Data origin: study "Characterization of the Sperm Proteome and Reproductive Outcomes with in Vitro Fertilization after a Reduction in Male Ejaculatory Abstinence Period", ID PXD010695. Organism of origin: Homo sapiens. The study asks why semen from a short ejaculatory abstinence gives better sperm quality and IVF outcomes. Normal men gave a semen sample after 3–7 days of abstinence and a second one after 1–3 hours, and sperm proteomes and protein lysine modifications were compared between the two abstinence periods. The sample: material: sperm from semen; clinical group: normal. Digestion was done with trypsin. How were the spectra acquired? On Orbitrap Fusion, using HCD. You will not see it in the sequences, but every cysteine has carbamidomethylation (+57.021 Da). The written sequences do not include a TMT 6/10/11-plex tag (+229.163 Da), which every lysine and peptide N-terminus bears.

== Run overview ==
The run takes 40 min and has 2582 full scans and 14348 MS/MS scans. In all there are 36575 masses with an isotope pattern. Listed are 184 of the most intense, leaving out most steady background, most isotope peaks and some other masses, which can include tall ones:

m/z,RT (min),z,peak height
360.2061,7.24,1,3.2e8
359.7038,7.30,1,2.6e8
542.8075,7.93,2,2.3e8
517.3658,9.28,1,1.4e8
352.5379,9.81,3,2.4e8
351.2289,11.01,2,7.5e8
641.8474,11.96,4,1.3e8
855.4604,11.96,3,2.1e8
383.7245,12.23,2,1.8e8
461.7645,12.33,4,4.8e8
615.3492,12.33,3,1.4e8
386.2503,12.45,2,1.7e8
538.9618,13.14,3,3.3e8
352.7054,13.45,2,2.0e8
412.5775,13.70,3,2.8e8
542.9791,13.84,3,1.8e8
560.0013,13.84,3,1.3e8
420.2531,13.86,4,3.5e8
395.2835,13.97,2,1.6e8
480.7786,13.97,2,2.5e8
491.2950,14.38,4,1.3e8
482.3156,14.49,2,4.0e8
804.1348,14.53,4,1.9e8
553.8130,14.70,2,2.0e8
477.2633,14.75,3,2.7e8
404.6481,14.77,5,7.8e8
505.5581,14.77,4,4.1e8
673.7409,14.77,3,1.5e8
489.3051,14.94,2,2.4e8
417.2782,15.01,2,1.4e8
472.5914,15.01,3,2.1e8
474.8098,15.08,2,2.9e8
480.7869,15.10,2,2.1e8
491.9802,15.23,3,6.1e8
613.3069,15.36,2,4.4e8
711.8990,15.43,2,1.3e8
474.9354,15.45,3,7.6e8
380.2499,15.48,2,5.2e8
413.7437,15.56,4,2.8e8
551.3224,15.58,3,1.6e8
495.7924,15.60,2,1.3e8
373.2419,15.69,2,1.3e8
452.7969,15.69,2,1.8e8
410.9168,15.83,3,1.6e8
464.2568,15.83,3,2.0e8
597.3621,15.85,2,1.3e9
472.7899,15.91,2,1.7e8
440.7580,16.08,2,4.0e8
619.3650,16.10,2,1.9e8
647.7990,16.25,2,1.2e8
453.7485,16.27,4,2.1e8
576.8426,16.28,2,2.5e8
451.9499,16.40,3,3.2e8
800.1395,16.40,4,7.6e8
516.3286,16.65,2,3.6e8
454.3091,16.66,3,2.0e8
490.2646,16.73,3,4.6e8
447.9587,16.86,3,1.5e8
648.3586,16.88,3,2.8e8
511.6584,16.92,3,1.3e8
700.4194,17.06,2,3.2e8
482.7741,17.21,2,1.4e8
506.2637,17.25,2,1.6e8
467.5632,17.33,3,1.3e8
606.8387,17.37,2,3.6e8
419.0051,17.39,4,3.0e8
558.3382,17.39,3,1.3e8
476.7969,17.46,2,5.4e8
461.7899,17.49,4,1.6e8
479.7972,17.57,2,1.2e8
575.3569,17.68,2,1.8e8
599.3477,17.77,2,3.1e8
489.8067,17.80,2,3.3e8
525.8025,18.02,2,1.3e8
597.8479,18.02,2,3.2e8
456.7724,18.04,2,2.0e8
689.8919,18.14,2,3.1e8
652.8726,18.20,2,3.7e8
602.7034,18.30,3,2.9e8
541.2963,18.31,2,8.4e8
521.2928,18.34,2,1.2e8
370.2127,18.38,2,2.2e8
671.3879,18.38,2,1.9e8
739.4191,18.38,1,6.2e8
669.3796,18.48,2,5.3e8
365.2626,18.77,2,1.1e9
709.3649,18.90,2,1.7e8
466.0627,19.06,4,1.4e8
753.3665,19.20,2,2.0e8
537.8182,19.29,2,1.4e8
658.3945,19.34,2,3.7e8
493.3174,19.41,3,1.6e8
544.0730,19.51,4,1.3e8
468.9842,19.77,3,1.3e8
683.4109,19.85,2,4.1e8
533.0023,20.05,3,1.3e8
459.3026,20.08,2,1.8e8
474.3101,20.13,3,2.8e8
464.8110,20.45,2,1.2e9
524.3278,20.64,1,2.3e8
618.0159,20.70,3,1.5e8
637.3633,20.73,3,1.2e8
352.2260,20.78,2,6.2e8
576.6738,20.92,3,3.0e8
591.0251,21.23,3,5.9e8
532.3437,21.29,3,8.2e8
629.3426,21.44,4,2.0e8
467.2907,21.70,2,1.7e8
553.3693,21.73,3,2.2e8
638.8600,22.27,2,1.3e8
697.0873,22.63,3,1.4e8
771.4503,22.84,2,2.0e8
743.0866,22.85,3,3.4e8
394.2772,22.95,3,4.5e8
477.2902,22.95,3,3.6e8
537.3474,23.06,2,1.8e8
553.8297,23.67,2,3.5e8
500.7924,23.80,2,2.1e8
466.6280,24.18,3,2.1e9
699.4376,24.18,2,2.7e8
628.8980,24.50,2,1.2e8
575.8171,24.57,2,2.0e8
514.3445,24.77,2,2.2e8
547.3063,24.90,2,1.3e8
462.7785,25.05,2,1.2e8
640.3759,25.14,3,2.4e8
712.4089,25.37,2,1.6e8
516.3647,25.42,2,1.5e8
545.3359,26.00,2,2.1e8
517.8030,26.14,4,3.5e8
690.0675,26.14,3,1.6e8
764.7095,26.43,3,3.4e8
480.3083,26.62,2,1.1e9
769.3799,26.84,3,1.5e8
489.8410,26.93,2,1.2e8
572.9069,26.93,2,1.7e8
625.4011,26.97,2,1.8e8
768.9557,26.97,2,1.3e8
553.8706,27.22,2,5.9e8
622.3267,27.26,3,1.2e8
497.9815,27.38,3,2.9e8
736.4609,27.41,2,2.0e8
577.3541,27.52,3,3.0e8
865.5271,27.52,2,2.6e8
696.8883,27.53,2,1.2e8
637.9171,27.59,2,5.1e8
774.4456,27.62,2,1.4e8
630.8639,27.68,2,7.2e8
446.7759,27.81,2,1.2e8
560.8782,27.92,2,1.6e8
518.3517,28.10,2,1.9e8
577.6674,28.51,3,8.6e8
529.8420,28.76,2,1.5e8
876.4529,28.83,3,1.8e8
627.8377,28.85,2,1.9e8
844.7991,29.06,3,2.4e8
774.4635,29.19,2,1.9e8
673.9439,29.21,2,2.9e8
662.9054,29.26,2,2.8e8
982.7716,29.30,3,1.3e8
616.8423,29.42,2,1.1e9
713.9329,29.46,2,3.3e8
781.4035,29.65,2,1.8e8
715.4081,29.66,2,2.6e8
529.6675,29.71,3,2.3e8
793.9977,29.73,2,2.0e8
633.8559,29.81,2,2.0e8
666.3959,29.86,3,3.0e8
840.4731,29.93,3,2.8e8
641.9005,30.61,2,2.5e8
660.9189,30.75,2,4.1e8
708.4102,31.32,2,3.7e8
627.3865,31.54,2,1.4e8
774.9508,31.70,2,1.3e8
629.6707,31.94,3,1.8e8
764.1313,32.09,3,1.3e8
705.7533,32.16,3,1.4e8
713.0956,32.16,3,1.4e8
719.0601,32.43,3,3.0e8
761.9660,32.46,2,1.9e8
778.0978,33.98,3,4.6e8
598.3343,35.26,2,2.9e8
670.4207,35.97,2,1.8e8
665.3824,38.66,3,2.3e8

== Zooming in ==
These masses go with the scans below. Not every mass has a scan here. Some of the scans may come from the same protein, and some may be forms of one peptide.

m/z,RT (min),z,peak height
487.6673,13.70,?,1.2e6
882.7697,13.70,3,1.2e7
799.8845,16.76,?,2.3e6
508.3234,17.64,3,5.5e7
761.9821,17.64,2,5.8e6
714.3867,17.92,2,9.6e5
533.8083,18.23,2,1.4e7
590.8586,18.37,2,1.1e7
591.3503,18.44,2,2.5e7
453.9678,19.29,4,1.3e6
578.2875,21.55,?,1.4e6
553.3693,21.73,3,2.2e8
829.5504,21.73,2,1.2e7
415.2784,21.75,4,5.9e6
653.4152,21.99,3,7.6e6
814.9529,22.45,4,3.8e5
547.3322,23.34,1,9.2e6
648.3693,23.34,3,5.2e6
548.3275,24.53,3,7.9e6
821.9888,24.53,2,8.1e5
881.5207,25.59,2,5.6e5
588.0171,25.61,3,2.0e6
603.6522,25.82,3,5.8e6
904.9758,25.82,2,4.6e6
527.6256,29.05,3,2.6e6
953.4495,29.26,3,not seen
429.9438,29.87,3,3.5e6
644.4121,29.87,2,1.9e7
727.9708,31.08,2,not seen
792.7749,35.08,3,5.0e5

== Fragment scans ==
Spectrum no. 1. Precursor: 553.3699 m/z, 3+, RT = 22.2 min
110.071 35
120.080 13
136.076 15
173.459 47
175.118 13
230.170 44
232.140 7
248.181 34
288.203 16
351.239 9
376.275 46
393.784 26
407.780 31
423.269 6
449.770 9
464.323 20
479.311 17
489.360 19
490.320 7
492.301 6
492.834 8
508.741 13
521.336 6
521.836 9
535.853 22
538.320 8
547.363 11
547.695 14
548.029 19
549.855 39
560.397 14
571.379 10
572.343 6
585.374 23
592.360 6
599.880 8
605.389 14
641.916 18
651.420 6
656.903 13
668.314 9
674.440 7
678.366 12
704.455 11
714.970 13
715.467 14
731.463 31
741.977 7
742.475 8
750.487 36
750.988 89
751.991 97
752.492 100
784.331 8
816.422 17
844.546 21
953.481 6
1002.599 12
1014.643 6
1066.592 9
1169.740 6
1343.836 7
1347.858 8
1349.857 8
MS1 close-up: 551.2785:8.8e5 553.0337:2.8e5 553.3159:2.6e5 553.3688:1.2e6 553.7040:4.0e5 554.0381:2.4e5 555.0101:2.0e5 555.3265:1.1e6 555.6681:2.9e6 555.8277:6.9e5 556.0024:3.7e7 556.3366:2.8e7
Peak annotations: 230.170 -> tag ion; 351.239 -> b3++; 376.275 -> y1+; 407.780 -> b4++; 464.323 -> b5++; 489.360 -> y2+; 492.834 -> b6++; 547.363 -> prec-H2O+++; 547.695 -> prec-NH3+++; 548.029 -> prec-NH3+++ isotope; 549.855 -> b7++; 560.397 -> y3+; 585.374 -> b8++; 641.916 -> b9++; 674.440 -> y4+; 731.463 -> y5+; 844.546 -> y6+; 1014.643 -> y8+; 1169.740 -> b8+
Call: GKGILGNAIK
Confidence in the match: almost certain, 99%
From: Phospholipid hydroperoxide glutathione peroxidase GPX4 (GPX4, P36969)
Likely interfering peptide: VYIVHGVQEDLR [z=3] - 175.118 -> y1+; 288.203 -> y2+; 492.301 -> b2+; 605.389 -> b3+; 704.455 -> b4+; 816.422 -> y7+; 953.481 -> y8+

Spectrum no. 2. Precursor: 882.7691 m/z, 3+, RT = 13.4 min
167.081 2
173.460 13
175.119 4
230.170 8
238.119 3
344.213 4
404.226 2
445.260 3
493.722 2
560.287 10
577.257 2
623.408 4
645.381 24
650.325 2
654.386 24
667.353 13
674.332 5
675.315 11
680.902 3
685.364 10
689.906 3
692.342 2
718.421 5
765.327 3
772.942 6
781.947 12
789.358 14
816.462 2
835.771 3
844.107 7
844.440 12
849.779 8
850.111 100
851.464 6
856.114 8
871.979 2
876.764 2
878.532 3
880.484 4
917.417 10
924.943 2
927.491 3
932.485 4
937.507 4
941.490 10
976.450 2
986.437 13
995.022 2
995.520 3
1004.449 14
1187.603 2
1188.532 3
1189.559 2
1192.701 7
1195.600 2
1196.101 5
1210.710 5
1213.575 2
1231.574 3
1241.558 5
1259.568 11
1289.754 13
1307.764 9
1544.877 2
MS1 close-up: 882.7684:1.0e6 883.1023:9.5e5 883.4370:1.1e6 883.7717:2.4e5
Peak annotations: nothing assigned
Call: no peptide assigned

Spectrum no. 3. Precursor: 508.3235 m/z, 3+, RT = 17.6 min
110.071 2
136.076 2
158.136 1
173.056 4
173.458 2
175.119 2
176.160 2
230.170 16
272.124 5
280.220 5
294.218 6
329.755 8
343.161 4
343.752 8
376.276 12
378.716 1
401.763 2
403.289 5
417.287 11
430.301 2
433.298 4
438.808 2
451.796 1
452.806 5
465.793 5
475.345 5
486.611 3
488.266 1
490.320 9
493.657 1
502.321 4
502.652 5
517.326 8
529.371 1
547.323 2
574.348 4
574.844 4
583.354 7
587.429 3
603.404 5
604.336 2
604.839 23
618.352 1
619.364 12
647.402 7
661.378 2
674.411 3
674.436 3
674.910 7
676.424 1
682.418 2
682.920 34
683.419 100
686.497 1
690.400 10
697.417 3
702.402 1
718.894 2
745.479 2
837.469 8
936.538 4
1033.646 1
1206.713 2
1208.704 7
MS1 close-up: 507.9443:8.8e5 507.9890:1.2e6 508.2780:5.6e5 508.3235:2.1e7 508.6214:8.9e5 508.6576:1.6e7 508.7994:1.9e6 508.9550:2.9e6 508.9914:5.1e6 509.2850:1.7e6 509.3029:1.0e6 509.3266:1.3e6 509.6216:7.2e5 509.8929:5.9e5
Peak annotations: 230.170 -> tag ion; 294.218 -> b1++; 343.752 -> b2++; 376.276 -> y1+; 417.287 -> b3++; 452.806 -> b4++; 490.320 -> y2+; 502.321 -> prec-H2O+++; 502.652 -> prec-NH3+++; 517.326 -> b5++; 574.348 -> b6++; 587.429 -> b1+; 619.364 -> y3+; 686.497 -> b2+; 690.400 -> y4+; 837.469 -> y5+; 936.538 -> y6+; 1033.646 -> b5+
Call: KVFAENK
Confidence in the match: almost certain, 99%
From: Anterior gradient protein 2 homolog (AGR2, O95994)

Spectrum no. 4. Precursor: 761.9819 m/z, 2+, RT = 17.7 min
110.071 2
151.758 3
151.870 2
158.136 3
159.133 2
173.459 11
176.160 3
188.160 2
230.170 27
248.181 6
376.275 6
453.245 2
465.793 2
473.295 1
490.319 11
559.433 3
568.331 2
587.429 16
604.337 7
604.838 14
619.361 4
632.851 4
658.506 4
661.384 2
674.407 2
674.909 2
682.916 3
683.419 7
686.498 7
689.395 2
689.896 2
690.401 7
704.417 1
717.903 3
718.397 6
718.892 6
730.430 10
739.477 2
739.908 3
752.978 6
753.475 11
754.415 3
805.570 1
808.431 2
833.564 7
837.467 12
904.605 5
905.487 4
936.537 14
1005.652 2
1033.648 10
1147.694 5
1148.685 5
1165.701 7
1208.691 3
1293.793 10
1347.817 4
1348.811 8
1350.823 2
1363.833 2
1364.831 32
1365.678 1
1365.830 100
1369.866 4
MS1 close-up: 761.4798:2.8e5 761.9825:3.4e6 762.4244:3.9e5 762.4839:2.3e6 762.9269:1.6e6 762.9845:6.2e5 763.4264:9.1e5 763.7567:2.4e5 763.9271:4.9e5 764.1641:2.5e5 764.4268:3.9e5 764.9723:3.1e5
The same neutral mass as scan 3, in a different charge state and at about the same time. Recurring here: scan 3's b2+, b5+, y1+, y2+, y3+, y4+, y5+ and y6+.
Peak annotations: 230.170 -> tag ion; 376.275 -> y1+; 473.295 -> y2-NH3+; 490.319 -> y2+; 559.433 -> a1+; 587.429 -> b1+; 619.361 -> y3+; 658.506 -> a2+; 686.498 -> b2+; 690.401 -> y4+; 752.978 -> prec-H2O++; 753.475 -> prec-NH3++; 805.570 -> a3+; 833.564 -> b3+; 837.467 -> y5+; 904.605 -> b4+; 936.537 -> y6+; 1005.652 -> a5+; 1033.648 -> b5+; 1147.694 -> b6+
Call: KVFAENK
Confidence in the match: almost certain, 99%
From: Anterior gradient protein 2 homolog (AGR2, O95994)

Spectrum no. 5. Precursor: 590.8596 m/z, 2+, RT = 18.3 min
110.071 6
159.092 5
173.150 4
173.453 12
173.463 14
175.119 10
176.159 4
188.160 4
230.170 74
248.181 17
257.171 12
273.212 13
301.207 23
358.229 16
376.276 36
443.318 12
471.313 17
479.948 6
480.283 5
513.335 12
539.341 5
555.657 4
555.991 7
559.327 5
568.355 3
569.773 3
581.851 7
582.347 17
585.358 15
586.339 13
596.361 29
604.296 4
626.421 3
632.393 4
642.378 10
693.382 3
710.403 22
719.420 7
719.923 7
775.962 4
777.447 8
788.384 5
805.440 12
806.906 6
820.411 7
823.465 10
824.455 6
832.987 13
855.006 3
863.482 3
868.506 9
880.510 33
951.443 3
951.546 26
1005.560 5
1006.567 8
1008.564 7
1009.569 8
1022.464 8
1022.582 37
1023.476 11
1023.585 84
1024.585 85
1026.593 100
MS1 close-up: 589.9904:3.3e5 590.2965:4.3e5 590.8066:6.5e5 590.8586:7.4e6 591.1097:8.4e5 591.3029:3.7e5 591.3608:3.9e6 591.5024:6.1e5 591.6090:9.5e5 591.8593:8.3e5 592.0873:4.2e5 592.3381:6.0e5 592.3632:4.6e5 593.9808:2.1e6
Peak annotations: 230.170 -> tag ion; 273.212 -> a1+; 301.207 -> b1+; 358.229 -> b2+; 376.276 -> y1+; 443.318 -> a3+; 471.313 -> b3+; 539.341 -> y2+; 581.851 -> prec-H2O++; 582.347 -> prec-NH3++; 585.358 -> b4+; 596.361 -> y3+; 642.378 -> b5+; 693.382 -> y4-NH3+; 710.403 -> y4+; 777.447 -> a6+; 805.440 -> b6+; 863.482 -> y6-NH3+; 880.510 -> y6+
Call: AGLNGYK
Confidence in the match: almost certain, 99%
From: Sperm acrosome-associated protein 5 (SPACA5, Q96QH8)

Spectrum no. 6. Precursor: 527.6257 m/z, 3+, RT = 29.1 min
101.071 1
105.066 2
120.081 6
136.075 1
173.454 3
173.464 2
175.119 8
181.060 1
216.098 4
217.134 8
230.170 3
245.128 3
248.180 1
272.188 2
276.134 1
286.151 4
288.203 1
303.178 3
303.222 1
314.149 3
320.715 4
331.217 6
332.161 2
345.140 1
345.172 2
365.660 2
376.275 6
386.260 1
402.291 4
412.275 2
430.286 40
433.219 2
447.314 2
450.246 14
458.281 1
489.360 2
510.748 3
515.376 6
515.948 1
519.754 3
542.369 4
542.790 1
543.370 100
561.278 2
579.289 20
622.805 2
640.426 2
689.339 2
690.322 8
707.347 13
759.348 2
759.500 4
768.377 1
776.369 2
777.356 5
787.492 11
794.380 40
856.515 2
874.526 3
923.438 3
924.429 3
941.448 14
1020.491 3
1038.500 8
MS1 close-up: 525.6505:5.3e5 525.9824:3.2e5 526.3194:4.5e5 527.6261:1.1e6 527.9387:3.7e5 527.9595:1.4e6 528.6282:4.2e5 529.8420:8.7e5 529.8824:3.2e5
Peak annotations: 101.071 -> Q immonium; 120.081 -> F immonium; 175.119 -> y1+; 216.098 -> int SQ; 217.134 -> int PF-CO; 230.170 -> tag ion; 245.128 -> int PF; 276.134 -> int FQ; 286.151 -> y2-NH3+; 303.178 -> y2+; 303.222 -> a1+; 314.149 -> int PFS-H2O; 331.217 -> b1+; 332.161 -> int PFS; 345.140 -> int SQE; 345.172 -> y5-H2O++; 402.291 -> a2+; 412.275 -> b2-H2O+; 430.286 -> b2+; 433.219 -> y3-NH3+; 450.246 -> y3+; 510.748 -> y8-H2O++; 515.376 -> a3+; 519.754 -> y8++; 543.370 -> b3+; 561.278 -> y4-H2O+; 579.289 -> y4+; 640.426 -> b4+; 689.339 -> y5-H2O+; 690.322 -> y5-NH3+; 707.347 -> y5+; 759.500 -> a5+; 776.369 -> y6-H2O+; 777.356 -> y6-NH3+; 787.492 -> b5+; 794.380 -> y6+; 856.515 -> b6-H2O+; 874.526 -> b6+; 923.438 -> y7-H2O+; 924.429 -> y7-NH3+; 941.448 -> y7+; 1020.491 -> y8-H2O+; 1038.500 -> y8+
Call: TVLPFSQEFQR
Confidence in the match: almost certain, 99%
From: Cytoplasmic FMR1-interacting protein 1 (CYFIP1, Q7L576)

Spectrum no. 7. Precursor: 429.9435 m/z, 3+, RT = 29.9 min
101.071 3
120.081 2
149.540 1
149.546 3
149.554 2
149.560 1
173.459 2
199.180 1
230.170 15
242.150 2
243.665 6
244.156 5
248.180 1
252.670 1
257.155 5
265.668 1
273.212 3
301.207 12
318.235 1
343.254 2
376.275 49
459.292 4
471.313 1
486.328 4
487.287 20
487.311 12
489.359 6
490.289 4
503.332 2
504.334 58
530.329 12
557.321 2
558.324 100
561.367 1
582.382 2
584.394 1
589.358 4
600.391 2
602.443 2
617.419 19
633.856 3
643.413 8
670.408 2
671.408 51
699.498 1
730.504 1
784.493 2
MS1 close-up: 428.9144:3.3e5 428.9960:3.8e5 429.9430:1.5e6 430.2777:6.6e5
Peak annotations: 101.071 -> Q immonium; 230.170 -> tag ion; 242.150 -> int LQ; 244.156 -> y2-NH3++; 252.670 -> y2++; 273.212 -> a1+; 301.207 -> b1+; 376.275 -> y1+; 459.292 -> a2+; 486.328 -> y2-H2O+; 487.287 -> b2+; 487.311 -> y2-NH3+; 504.334 -> y2+; 530.329 -> a3+; 558.324 -> b3+; 600.391 -> y3-NH3+; 617.419 -> y3+; 643.413 -> a4+; 671.408 -> b4+; 730.504 -> y4+; 784.493 -> b5+
Call: AWALLQK
Confidence in the match: almost certain, 99%
From: Bifunctional coenzyme A synthase (COASY, Q13057)

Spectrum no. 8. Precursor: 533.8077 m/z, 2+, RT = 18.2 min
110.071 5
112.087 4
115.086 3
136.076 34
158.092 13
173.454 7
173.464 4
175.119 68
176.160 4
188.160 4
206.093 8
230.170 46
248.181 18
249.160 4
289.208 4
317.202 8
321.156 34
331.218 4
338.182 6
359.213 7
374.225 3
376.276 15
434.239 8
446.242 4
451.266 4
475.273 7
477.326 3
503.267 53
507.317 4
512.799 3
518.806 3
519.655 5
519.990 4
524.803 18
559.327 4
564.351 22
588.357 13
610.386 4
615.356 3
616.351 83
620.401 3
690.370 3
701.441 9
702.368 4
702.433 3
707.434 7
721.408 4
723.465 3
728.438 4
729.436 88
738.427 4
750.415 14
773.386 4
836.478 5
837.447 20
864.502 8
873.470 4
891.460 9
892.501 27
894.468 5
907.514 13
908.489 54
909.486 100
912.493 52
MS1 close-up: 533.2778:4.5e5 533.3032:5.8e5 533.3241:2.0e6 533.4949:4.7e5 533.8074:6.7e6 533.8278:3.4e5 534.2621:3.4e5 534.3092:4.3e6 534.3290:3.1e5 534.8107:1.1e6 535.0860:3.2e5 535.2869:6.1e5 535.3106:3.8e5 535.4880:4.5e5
Peak annotations: 112.087 -> R-NH3 immonium; 136.076 -> Y immonium; 158.092 -> y1-NH3+; 175.119 -> y1+; 230.170 -> tag ion; 289.208 -> a1+; 317.202 -> b1+; 321.156 -> y2-NH3+; 338.182 -> y2+; 374.225 -> b2+; 434.239 -> y3-NH3+; 451.266 -> y3+; 475.273 -> a3+; 503.267 -> b3+; 524.803 -> prec-H2O++; 564.351 -> y4+; 588.357 -> a4+; 616.351 -> b4+; 701.441 -> a5+; 729.436 -> b5+; 750.415 -> y6+; 864.502 -> a6+; 892.501 -> b6+
Call: SGEILYR
Confidence in the match: almost certain, 99%
From: 1,4-alpha-glucan-branching enzyme (GBE1, Q04446)

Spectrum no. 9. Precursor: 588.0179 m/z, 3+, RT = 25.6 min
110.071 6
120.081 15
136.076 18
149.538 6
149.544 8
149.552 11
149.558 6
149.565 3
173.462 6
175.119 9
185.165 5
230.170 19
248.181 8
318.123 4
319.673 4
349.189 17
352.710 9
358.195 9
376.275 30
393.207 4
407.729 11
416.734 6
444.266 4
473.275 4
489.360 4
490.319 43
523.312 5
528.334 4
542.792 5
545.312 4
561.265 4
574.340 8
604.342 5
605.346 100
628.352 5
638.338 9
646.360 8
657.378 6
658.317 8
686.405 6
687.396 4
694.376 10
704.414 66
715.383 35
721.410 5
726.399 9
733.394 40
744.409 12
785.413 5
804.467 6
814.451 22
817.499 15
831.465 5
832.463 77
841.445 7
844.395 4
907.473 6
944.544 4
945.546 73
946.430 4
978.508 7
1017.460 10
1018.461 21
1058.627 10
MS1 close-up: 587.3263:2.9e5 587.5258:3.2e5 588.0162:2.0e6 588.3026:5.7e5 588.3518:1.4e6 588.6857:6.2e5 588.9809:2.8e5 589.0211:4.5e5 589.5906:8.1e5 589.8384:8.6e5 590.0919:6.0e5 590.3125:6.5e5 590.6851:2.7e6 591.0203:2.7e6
Peak annotations: 230.170 -> tag ion; 352.710 -> y4++; 376.275 -> y1+; 444.266 -> b2+; 490.319 -> y2+; 545.312 -> b3+; 605.346 -> y3+; 628.352 -> b4-H2O+; 646.360 -> b4+; 686.405 -> y4-H2O+; 704.414 -> y4+; 715.383 -> b5-H2O+; 733.394 -> b5+; 804.467 -> a6+; 814.451 -> b6-H2O+; 817.499 -> y5+; 832.463 -> b6+; 945.546 -> b7+; 1058.627 -> b8+
Call: DVTTSVLIVN[Deamidated]NK
Confidence in the match: almost certain, 99%
From: Glycine N-methyltransferase (GNMT, Q14749)

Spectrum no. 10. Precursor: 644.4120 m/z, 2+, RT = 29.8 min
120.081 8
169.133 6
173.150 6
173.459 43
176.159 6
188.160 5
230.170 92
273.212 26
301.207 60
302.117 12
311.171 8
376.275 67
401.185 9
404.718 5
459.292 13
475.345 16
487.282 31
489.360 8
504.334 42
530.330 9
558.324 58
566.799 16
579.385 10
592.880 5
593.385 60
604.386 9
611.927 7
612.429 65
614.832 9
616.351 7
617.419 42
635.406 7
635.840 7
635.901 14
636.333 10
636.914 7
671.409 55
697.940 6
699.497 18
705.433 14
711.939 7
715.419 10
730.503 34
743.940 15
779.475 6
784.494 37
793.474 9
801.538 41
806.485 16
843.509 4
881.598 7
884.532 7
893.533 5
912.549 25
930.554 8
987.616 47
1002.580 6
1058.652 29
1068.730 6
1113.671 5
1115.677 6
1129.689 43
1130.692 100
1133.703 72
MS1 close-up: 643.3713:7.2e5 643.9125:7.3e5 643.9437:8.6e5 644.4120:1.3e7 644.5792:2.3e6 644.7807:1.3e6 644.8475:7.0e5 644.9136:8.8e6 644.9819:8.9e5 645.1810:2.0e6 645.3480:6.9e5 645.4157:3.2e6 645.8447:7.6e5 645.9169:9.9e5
The same neutral mass as scan 7, at another charge and at about the same time. The peaks in common include scan 7's b2+, b3+, b4+, b5+, y1+, y2+, y3+ and y4+.
Peak annotations: 230.170 -> tag ion; 273.212 -> a1+; 301.207 -> b1+; 376.275 -> y1+; 459.292 -> a2+; 487.282 -> b2+; 504.334 -> y2+; 530.330 -> a3+; 558.324 -> b3+; 617.419 -> y3+; 635.406 -> prec-H2O++; 635.901 -> prec-NH3++; 671.409 -> b4+; 730.503 -> y4+; 784.494 -> b5+; 801.538 -> y5+; 912.549 -> b6+; 987.616 -> y6+
Call: AWALLQK
Confidence in the match: almost certain, 99%
From: Bifunctional coenzyme A synthase (COASY, Q13057)

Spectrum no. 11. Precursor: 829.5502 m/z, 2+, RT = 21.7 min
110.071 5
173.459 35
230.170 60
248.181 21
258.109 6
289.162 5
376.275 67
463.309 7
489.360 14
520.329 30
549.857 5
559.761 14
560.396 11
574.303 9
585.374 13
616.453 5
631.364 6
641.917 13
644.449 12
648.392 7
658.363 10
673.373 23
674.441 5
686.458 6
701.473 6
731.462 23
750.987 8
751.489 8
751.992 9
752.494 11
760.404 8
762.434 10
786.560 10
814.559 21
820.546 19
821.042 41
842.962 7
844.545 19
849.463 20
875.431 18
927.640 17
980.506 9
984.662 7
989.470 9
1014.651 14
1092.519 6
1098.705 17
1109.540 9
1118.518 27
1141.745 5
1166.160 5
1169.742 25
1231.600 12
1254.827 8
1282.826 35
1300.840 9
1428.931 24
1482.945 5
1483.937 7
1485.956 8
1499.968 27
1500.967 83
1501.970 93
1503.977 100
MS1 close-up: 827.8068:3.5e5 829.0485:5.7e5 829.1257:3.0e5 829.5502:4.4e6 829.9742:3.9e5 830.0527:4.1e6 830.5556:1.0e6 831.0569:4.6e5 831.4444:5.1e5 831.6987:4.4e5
The same neutral mass as scan 1, in a different charge state and at about the same time. Shared peaks include that scan's b9++, y1+, y2+, y3+, y4+, y5+, y6+ and y8+.
Peak annotations: 230.170 -> tag ion; 376.275 -> y1+; 489.360 -> y2+; 549.857 -> b7++; 560.396 -> y3+; 585.374 -> b8++; 616.453 -> a2+; 641.917 -> b9++; 644.449 -> b2+; 674.441 -> y4+; 686.458 -> y9++; 701.473 -> b3+; 731.462 -> y5+; 786.560 -> a4+; 814.559 -> b4+; 820.546 -> prec-H2O++; 821.042 -> prec-NH3++; 844.545 -> y6+; 927.640 -> b5+; 984.662 -> b6+; 1014.651 -> y8+; 1098.705 -> b7+; 1141.745 -> a8+; 1169.742 -> b8+; 1254.827 -> a9+; 1282.826 -> b9+
Call: GKGILGNAIK
Confidence in the match: almost certain, 99%
From: Phospholipid hydroperoxide glutathione peroxidase GPX4 (GPX4, P36969)

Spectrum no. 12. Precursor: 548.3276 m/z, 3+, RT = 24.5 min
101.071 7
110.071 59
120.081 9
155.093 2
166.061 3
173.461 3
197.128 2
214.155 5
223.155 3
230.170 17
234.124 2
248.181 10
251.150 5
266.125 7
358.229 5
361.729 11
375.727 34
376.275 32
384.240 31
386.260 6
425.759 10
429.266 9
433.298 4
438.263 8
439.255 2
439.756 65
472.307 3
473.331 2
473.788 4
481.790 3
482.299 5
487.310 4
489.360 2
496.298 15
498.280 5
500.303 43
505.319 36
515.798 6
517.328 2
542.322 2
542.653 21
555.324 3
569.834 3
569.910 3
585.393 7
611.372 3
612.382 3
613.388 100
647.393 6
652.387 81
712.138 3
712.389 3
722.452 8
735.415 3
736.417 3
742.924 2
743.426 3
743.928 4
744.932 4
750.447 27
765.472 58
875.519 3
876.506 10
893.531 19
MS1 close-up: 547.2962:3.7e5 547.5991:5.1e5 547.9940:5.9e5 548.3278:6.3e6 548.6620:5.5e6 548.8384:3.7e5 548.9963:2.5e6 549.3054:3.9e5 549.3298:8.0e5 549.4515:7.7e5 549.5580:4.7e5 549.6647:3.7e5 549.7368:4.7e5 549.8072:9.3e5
Peak annotations: 101.071 -> Q immonium; 110.071 -> H immonium; 120.081 -> F immonium; 223.155 -> int LH-CO; 230.170 -> tag ion; 251.150 -> int LH; 266.125 -> int HQ; 358.229 -> b1+; 375.727 -> b5++; 376.275 -> y1+; 429.266 -> b2+; 438.263 -> y5-H2O++; 439.756 -> b6++; 472.307 -> a3+; 487.310 -> y2-H2O+; 496.298 -> b7++; 500.303 -> b3+; 505.319 -> y2+; 515.798 -> y6++; 542.322 -> prec-H2O+++; 542.653 -> prec-NH3+++; 569.834 -> b8++; 585.393 -> a4+; 613.388 -> b4+; 652.387 -> y3+; 722.452 -> a5+; 750.447 -> b5+; 765.472 -> y4+; 875.519 -> y5-H2O+; 876.506 -> y5-NH3+; 893.531 -> y5+
Call: QAALHQLFEK
Confidence in the match: almost certain, 99%
From: Cilia- and flagella-associated protein 141 (CFAP141, Q5VU69)

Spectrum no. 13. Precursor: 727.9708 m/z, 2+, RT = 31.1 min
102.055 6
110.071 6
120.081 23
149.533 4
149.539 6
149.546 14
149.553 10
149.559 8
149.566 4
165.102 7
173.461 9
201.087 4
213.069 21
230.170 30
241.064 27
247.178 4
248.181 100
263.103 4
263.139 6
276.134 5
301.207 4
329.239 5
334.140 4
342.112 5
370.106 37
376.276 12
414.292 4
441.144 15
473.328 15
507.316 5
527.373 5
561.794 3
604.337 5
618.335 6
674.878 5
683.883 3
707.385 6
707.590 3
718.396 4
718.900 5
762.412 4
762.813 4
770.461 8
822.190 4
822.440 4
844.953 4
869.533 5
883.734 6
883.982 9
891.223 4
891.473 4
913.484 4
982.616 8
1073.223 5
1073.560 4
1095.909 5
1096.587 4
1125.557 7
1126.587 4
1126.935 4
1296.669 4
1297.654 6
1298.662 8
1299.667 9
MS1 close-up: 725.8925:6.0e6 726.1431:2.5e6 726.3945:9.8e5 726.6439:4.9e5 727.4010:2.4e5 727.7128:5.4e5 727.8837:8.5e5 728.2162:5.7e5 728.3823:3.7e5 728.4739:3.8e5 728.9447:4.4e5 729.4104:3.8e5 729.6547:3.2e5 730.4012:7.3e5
Peak annotations: 230.170 -> tag ion; 301.207 -> b1+; 376.276 -> y1+; 414.292 -> b2+; 473.328 -> y2+; 527.373 -> b3+; 770.461 -> b5+; 869.533 -> b6+; 982.616 -> b7+
Call: ALLQDVLPK
Confidence in the match: highly likely, 90%
From: Carbohydrate sulfotransferase 14 (CHST14, Q8NCH0)

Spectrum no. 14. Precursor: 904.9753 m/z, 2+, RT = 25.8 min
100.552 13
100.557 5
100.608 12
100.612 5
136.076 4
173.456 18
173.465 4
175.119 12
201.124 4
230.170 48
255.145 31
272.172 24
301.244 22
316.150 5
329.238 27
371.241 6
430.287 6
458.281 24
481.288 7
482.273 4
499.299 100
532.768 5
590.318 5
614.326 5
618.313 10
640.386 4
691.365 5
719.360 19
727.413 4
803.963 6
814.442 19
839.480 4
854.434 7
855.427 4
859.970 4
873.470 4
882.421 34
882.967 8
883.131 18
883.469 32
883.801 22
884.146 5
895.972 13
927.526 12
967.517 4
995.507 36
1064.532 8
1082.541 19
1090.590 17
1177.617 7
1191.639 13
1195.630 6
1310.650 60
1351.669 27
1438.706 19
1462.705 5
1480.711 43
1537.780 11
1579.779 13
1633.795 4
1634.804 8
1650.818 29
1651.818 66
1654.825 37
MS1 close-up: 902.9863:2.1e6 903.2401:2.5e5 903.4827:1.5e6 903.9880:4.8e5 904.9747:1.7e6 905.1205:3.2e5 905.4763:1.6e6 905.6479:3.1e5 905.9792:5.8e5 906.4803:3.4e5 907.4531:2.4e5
Peak annotations: 136.076 -> Y immonium; 175.119 -> y1+; 201.124 -> int IS; 230.170 -> tag ion; 255.145 -> y2-NH3+; 272.172 -> y2+; 301.244 -> a1+; 316.150 -> int SID; 329.238 -> b1+; 371.241 -> y3+; 430.287 -> a2+; 458.281 -> b2+; 481.288 -> y4-H2O+; 482.273 -> y4-NH3+; 499.299 -> y4+; 590.318 -> a3+; 614.326 -> y5+; 618.313 -> b3+; 691.365 -> a4+; 719.360 -> b4+; 727.413 -> y6+; 814.442 -> y7+; 854.434 -> a5+; 882.421 -> b5+; 895.972 -> prec-H2O++; 927.526 -> y8+; 967.517 -> a6+; 995.507 -> b6+; 1064.532 -> b7-H2O+; 1082.541 -> b7+; 1090.590 -> y9+; 1177.617 -> b8-H2O+; 1191.639 -> y10+; 1195.630 -> b8+; 1310.650 -> b9+; 1351.669 -> y11+; 1438.706 -> b10+; 1462.705 -> y12-H2O+; 1480.711 -> y12+; 1537.780 -> b11+
Call: VECTYISIDQVPR
Confidence in the match: almost certain, 99%
From: Secernin-1 (SCRN1, Q12765)

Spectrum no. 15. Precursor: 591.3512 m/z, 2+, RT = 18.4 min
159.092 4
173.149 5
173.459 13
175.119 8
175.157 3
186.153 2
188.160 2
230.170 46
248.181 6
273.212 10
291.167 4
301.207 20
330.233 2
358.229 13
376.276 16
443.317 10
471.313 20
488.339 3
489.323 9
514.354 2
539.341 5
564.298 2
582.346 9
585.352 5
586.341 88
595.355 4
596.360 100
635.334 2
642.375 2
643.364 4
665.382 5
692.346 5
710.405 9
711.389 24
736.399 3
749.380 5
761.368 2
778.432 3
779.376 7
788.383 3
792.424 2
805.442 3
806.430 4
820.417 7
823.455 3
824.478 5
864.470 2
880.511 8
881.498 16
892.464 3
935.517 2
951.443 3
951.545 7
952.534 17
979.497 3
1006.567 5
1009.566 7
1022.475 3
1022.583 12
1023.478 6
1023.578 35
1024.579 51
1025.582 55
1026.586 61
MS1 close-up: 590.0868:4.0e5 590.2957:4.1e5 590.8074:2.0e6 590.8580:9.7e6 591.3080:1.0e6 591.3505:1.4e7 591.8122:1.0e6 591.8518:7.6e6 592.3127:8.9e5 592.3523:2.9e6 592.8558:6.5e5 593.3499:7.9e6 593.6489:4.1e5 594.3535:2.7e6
Compared with scan 5, this peptide measures about 0.98 Da heavier. Recurring here: scan 5's b1+, b2+, b3+, y1+, y2+ and y3+. Shifted by that mass: that scan's b4+ to 586.341, b5+ to 643.364, b6+ to 806.430, y4+ to 711.389, y6+ to 881.498.
Peak annotations: 230.170 -> tag ion; 273.212 -> a1+; 301.207 -> b1+; 330.233 -> a2+; 358.229 -> b2+; 376.276 -> y1+; 443.317 -> a3+; 471.313 -> b3+; 539.341 -> y2+; 582.346 -> prec-H2O++; 586.341 -> b4+; 596.360 -> y3+; 643.364 -> b5+; 711.389 -> y4+; 778.432 -> a6+; 806.430 -> b6+; 824.478 -> y5+; 864.470 -> y6-NH3+; 881.498 -> y6+
Call: AGLN[Deamidated]GYK
Confidence in the match: almost certain, 99%
From: Sperm acrosome-associated protein 5 (SPACA5, Q96QH8)

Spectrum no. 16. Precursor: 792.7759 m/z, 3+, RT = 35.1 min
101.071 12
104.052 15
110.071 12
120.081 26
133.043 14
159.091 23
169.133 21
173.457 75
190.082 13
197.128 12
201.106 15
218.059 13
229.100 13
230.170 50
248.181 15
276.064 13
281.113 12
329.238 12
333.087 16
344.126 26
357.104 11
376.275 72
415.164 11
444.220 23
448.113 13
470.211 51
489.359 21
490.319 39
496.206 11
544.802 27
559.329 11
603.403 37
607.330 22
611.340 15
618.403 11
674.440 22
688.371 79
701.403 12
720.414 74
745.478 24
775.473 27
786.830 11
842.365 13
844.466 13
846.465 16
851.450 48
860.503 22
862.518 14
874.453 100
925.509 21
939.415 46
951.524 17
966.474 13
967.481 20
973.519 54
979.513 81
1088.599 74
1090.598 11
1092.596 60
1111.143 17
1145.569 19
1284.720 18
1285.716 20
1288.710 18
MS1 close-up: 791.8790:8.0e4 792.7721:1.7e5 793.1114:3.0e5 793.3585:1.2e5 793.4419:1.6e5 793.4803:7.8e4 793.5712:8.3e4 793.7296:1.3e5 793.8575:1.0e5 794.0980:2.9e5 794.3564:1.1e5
Peak annotations: 101.071 -> Q immonium; 104.052 -> M immonium; 169.133 -> int PV-CO; 197.128 -> int PV; 201.106 -> int PM-CO; 229.100 -> int PM; 230.170 -> tag ion; 329.238 -> b1+; 344.126 -> int PMD; 376.275 -> y1+; 415.164 -> int PMDA; 490.319 -> y2+; 544.802 -> y8++; 603.403 -> y3+; 607.330 -> b3+; 674.440 -> y4+; 720.414 -> b4+; 745.478 -> y5+; 851.450 -> b5+; 860.503 -> y6+; 951.524 -> a6+; 979.513 -> b6+; 1088.599 -> y8+; 1092.596 -> b7+; 1284.720 -> y10+; 1285.716 -> y10+ isotope; 1288.710 -> b9+
Call: VDYIMQLPVPMDAALNK
Confidence in the match: almost certain, 99%
From: Ubiquitin carboxyl-terminal hydrolase 5 (USP5, P45974)
Likely interfering peptide: DLTEWVDGCDF [z=2] - 281.113 -> y2+; 559.329 -> b3+; 688.371 -> b4+; 874.453 -> b5+; 973.519 -> b6+; 1145.569 -> b8+

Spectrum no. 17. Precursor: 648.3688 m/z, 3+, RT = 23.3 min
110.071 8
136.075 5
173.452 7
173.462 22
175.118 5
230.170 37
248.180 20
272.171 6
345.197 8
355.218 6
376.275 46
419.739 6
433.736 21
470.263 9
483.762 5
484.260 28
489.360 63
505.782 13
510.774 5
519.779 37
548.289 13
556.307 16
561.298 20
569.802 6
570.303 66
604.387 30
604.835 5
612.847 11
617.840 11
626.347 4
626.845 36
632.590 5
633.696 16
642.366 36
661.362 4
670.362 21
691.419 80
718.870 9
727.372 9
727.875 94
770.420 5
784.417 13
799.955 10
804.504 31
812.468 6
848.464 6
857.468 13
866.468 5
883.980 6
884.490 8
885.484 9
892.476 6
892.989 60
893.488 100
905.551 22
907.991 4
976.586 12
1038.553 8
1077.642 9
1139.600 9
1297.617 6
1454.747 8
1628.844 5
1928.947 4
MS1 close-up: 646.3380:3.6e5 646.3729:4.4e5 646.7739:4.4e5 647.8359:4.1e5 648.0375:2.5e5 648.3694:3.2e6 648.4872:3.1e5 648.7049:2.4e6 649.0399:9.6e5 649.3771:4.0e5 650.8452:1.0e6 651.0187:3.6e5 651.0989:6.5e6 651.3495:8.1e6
Peak annotations: nothing assigned
Call: not identified

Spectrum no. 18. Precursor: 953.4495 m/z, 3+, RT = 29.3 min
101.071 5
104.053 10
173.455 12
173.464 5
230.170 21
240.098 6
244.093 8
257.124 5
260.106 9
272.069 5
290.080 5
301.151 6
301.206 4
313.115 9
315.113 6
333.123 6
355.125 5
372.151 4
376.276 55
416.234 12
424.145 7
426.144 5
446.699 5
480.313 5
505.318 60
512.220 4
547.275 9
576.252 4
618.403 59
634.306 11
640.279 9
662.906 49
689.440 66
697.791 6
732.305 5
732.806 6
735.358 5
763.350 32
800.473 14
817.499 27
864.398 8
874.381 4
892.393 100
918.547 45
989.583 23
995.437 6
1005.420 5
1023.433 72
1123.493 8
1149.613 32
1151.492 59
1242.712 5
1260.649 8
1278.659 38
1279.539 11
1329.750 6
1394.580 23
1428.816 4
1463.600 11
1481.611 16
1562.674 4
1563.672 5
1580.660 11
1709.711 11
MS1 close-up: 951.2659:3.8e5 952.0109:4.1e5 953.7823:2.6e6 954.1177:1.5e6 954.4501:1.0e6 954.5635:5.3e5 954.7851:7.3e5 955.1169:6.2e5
Peak annotations: 101.071 -> Q immonium; 104.053 -> M immonium; 230.170 -> tag ion; 244.093 -> int QD; 257.124 -> int QQ; 260.106 -> int MQ; 272.069 -> int EC-H2O; 290.080 -> int EC; 301.151 -> int ATQ; 301.206 -> b1+; 315.113 -> int CAT-H2O; 333.123 -> int CAT; 372.151 -> int QQD; 376.276 -> y1+; 416.234 -> b2+; 505.318 -> y2+; 547.275 -> b3+; 618.403 -> y3+; 634.306 -> b4+; 689.440 -> y4+; 735.358 -> a5+; 763.350 -> b5+; 800.473 -> y5-NH3+; 817.499 -> y5+; 864.398 -> a6+; 874.381 -> b6-H2O+; 892.393 -> b6+; 918.547 -> y6+; 989.583 -> y7+; 995.437 -> a7+; 1005.420 -> b7-H2O+; 1023.433 -> b7+; 1123.493 -> a8+; 1149.613 -> y8+; 1151.492 -> b8+; 1260.649 -> y9-H2O+; 1278.659 -> y9+; 1279.539 -> b9+; 1394.580 -> b10+; 1463.600 -> b11-H2O+; 1481.611 -> b11+; 1562.674 -> b12-H2O+; 1563.672 -> b12-H2O+ isotope; 1709.711 -> b13+
Call: ADMSEEMQQDSVECATQALEK
Confidence in the match: almost certain, 99%
From: Dynein light chain 1, cytoplasmic (DYNLL1, P63167)

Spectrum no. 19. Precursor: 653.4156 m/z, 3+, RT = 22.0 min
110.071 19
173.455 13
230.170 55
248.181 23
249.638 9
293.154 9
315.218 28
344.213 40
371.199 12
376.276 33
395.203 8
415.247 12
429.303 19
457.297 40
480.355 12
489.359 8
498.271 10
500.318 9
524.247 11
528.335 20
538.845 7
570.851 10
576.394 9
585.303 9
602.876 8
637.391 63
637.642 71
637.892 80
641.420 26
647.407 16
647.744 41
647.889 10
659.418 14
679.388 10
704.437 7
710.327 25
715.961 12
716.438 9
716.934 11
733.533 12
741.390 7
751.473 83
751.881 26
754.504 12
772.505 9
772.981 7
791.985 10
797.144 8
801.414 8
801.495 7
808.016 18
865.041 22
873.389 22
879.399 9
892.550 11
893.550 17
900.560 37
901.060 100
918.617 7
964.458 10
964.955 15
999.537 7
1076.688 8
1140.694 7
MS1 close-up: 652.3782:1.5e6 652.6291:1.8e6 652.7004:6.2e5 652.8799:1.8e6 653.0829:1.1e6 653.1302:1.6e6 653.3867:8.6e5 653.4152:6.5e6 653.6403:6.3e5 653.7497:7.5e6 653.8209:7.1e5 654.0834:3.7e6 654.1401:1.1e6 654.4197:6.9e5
Peak annotations: 230.170 -> tag ion; 344.213 -> b1+; 376.276 -> y1+; 415.247 -> b2+; 528.335 -> b3+; 538.845 -> y6++; 602.876 -> y7++; 641.420 -> b4+; 647.407 -> prec-H2O+++; 647.744 -> prec-NH3+++; 659.418 -> y8++; 715.961 -> y9++; 733.533 -> y2+; 754.504 -> b5+; 772.505 -> y10++; 791.985 -> b11++; 808.016 -> y11++; 918.617 -> y4+; 1076.688 -> y6+
Call: NALILQSAANKK
Confidence in the match: almost certain, 99%
From: Isoform 3 of Dynein axonemal heavy chain 12 (DNAH12, Q6ZR08-3)

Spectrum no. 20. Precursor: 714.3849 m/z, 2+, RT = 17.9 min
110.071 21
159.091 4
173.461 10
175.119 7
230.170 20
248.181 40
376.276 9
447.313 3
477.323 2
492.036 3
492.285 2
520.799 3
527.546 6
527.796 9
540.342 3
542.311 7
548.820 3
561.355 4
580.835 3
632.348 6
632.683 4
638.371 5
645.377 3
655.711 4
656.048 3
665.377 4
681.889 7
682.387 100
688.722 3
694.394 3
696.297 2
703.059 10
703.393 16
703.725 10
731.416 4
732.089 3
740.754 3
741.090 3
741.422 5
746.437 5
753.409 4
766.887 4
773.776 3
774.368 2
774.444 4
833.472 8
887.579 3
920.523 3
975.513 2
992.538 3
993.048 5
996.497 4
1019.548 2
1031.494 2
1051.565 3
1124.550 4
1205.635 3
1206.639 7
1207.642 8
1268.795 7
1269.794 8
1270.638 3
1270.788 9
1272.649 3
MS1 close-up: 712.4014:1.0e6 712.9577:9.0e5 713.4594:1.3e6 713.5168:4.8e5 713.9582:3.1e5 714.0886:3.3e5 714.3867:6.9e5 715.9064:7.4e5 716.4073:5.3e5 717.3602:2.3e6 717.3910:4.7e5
Peak annotations: 230.170 -> tag ion; 376.276 -> y1+; 477.323 -> y2+; 682.387 -> prec-CH4SO++; 774.368 -> b5-CH4SO+; 920.523 -> y6+; 1051.565 -> y7+
Call: M[Oxidation]MSNEITK
Confidence in the match: highly likely, 90%
From: Isoform 3 of Dynein axonemal heavy chain 12 (DNAH12, Q6ZR08-3)

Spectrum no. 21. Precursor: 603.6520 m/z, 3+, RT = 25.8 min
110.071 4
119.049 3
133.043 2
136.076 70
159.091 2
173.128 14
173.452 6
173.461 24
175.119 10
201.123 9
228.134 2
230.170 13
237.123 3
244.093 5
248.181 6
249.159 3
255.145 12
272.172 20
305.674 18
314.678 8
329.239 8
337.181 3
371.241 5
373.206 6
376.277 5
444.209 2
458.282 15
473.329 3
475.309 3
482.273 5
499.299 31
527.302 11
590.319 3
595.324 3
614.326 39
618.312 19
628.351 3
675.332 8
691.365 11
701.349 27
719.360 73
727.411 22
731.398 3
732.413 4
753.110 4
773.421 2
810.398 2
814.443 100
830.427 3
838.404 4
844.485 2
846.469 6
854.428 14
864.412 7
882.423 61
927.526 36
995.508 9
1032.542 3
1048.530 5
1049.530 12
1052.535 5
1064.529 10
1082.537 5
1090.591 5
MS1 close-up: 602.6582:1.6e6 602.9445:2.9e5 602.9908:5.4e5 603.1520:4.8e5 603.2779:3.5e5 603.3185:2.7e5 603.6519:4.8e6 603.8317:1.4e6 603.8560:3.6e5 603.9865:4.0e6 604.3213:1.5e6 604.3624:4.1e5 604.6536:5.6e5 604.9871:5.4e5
Same neutral mass as scan 14, in a different charge state and at about the same time. The peaks in common include scan 14's y2+, y3+, y4+, y5+, y6+, y7+, y8+ and y9+.
Peak annotations: 133.043 -> C(cam) immonium; 136.076 -> Y immonium; 173.128 -> int IS-CO; 175.119 -> y1+; 201.123 -> int IS; 228.134 -> int QV; 230.170 -> tag ion; 244.093 -> int DQ; 255.145 -> y2-NH3+; 272.172 -> y2+; 329.239 -> b1+; 371.241 -> y3+; 444.209 -> int SIDQ; 458.282 -> b2+; 482.273 -> y4-NH3+; 499.299 -> y4+; 590.319 -> a3+; 614.326 -> y5+; 618.312 -> b3+; 691.365 -> a4+; 701.349 -> b4-H2O+; 719.360 -> b4+; 727.411 -> y6+; 814.443 -> y7+; 854.428 -> a5+; 864.412 -> b5-H2O+; 882.423 -> b5+; 927.526 -> y8+; 995.508 -> b6+; 1064.529 -> b7-H2O+; 1082.537 -> b7+; 1090.591 -> y9+
Call: VECTYISIDQVPR
Confidence in the match: almost certain, 99%
From: Secernin-1 (SCRN1, Q12765)

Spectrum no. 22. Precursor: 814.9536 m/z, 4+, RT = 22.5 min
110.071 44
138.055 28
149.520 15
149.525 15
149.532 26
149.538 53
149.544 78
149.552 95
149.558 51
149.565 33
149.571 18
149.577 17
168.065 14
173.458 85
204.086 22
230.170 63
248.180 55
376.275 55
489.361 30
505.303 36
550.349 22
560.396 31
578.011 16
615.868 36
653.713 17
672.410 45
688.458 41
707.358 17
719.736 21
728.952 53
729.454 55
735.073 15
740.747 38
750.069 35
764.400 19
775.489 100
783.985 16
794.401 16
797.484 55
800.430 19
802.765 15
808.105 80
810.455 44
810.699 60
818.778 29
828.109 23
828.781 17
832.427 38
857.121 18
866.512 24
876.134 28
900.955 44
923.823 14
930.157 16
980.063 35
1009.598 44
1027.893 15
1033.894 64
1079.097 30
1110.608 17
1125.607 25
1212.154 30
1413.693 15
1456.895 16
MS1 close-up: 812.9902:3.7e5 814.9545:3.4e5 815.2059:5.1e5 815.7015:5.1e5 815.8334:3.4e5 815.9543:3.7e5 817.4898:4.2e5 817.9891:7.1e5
Peak annotations: 110.071 -> H immonium; 230.170 -> tag ion; 376.275 -> y1+; 489.361 -> y2+; 505.303 -> y7++; 550.349 -> b6++; 560.396 -> y3+; 615.868 -> b7++; 653.713 -> b13+++; 672.410 -> b8++; 688.458 -> y4+; 707.358 -> y10++; 728.952 -> b9++; 729.454 -> b9++ isotope; 750.069 -> b15+++; 775.489 -> y5+; 797.484 -> b10++; 810.455 -> prec-H2O++++; 810.699 -> prec-NH3++++; 828.109 -> b17+++; 832.427 -> y12++; 857.121 -> b18+++; 900.955 -> y13++; 980.063 -> b13++; 1009.598 -> y7+; 1413.693 -> y10+; 1456.895 -> b9+
Call: TSNKPLMIIHHLDECPHSQALK
Confidence in the match: almost certain, 99%
From: Anterior gradient protein 2 homolog (AGR2, O95994)

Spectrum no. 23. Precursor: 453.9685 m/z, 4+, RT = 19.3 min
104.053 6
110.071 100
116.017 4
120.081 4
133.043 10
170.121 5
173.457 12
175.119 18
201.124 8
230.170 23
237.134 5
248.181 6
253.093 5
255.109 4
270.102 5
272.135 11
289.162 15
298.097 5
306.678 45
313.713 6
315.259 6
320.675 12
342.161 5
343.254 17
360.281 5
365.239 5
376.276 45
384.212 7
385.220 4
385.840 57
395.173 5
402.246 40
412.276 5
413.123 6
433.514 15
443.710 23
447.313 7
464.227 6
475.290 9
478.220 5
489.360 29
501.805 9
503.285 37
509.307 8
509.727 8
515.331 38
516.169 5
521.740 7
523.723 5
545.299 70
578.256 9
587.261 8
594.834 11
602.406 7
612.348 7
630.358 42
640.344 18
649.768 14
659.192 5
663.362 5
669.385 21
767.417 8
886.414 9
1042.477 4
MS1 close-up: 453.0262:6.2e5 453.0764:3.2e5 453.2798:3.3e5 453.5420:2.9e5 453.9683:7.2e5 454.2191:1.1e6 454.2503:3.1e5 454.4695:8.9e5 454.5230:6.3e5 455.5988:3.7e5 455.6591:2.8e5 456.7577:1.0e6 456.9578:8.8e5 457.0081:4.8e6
Peak annotations: 104.053 -> M immonium; 110.071 -> H immonium; 133.043 -> C(cam) immonium; 175.119 -> y1+; 230.170 -> tag ion; 253.093 -> int HD; 270.102 -> int CH-CO; 272.135 -> y2-NH3+; 289.162 -> y2+; 298.097 -> int CH; 306.678 -> y5-H2O++; 315.259 -> a1+; 320.675 -> b3++; 343.254 -> b1+; 384.212 -> y6++; 385.220 -> y3-NH3+; 395.173 -> b7+++; 402.246 -> y3+; 413.123 -> int DCH; 433.514 -> b8+++; 443.710 -> b5++; 464.227 -> y7++; 475.290 -> a2+; 503.285 -> b2+; 515.331 -> y4+; 521.740 -> y8++; 523.723 -> b6++; 578.256 -> y9-H2O++; 587.261 -> y9++; 612.348 -> a3+; 630.358 -> y5+; 640.344 -> b3+; 649.768 -> b8++; 767.417 -> y6+; 886.414 -> b5+; 1042.477 -> y8+
Call: LCHMDCHDLLNR
Confidence in the match: almost certain, 99%
From: Sperm acrosome-associated protein 5 (SPACA5, Q96QH8)

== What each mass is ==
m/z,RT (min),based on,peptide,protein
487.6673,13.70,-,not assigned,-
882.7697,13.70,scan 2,not assigned,-
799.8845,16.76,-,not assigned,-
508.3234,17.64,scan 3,KVFAENK,AGR2
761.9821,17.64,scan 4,KVFAENK,AGR2
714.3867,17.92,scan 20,M[Oxidation]MSNEITK,DNAH12
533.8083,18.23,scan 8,SGEILYR,GBE1
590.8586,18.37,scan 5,AGLNGYK,SPACA5
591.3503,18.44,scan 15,AGLN[Deamidated]GYK,SPACA5
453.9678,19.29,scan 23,LCHMDCHDLLNR,SPACA5
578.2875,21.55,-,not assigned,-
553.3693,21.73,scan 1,GKGILGNAIK,GPX4
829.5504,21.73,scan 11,GKGILGNAIK,GPX4
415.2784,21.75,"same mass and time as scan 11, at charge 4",GKGILGNAIK,GPX4
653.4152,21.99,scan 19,NALILQSAANKK,DNAH12
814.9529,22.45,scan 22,TSNKPLMIIHHLDECPHSQALK,AGR2
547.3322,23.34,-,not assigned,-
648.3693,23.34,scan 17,not assigned,-
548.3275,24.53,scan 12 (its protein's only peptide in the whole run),QAALHQLFEK,CFAP141 (rests on one peptide)
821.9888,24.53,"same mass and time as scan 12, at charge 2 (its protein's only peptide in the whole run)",QAALHQLFEK,CFAP141 (rests on one peptide)
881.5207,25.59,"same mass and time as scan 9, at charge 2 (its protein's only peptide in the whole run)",DVTTSVLIVN[Deamidated]NK,GNMT (rests on one peptide)
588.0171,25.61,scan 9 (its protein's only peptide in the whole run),DVTTSVLIVN[Deamidated]NK,GNMT (rests on one peptide)
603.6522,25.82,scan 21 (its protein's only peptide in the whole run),VECTYISIDQVPR,SCRN1 (rests on one peptide)
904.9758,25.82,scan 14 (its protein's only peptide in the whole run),VECTYISIDQVPR,SCRN1 (rests on one peptide)
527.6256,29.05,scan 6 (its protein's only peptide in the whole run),TVLPFSQEFQR,CYFIP1 (rests on one peptide)
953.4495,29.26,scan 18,ADMSEEMQQDSVECATQALEK,DYNLL1
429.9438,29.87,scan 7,AWALLQK,COASY
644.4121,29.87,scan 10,AWALLQK,COASY
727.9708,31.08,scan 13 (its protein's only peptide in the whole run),ALLQDVLPK,CHST14 (rests on one peptide)
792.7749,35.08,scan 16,VDYIMQLPVPMDAALNK,USP5

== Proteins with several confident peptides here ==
- Scans 3, 4 and 22: 2 peptides of Anterior gradient protein 2 homolog (AGR2, O95994). These scans cover residues 67-95 of its 175 residues.
- Scans 5, 15 and 23: 2 peptides of Sperm acrosome-associated protein 5 (SPACA5, Q96QH8). These scans cover residues 36-42 and 95-106 of its 159 residues.
- Scans 19 and 20: 2 peptides of Isoform 3 of Dynein axonemal heavy chain 12 (DNAH12, Q6ZR08-3). These scans cover residues 197-208 and 243-250 of its 1093 residues.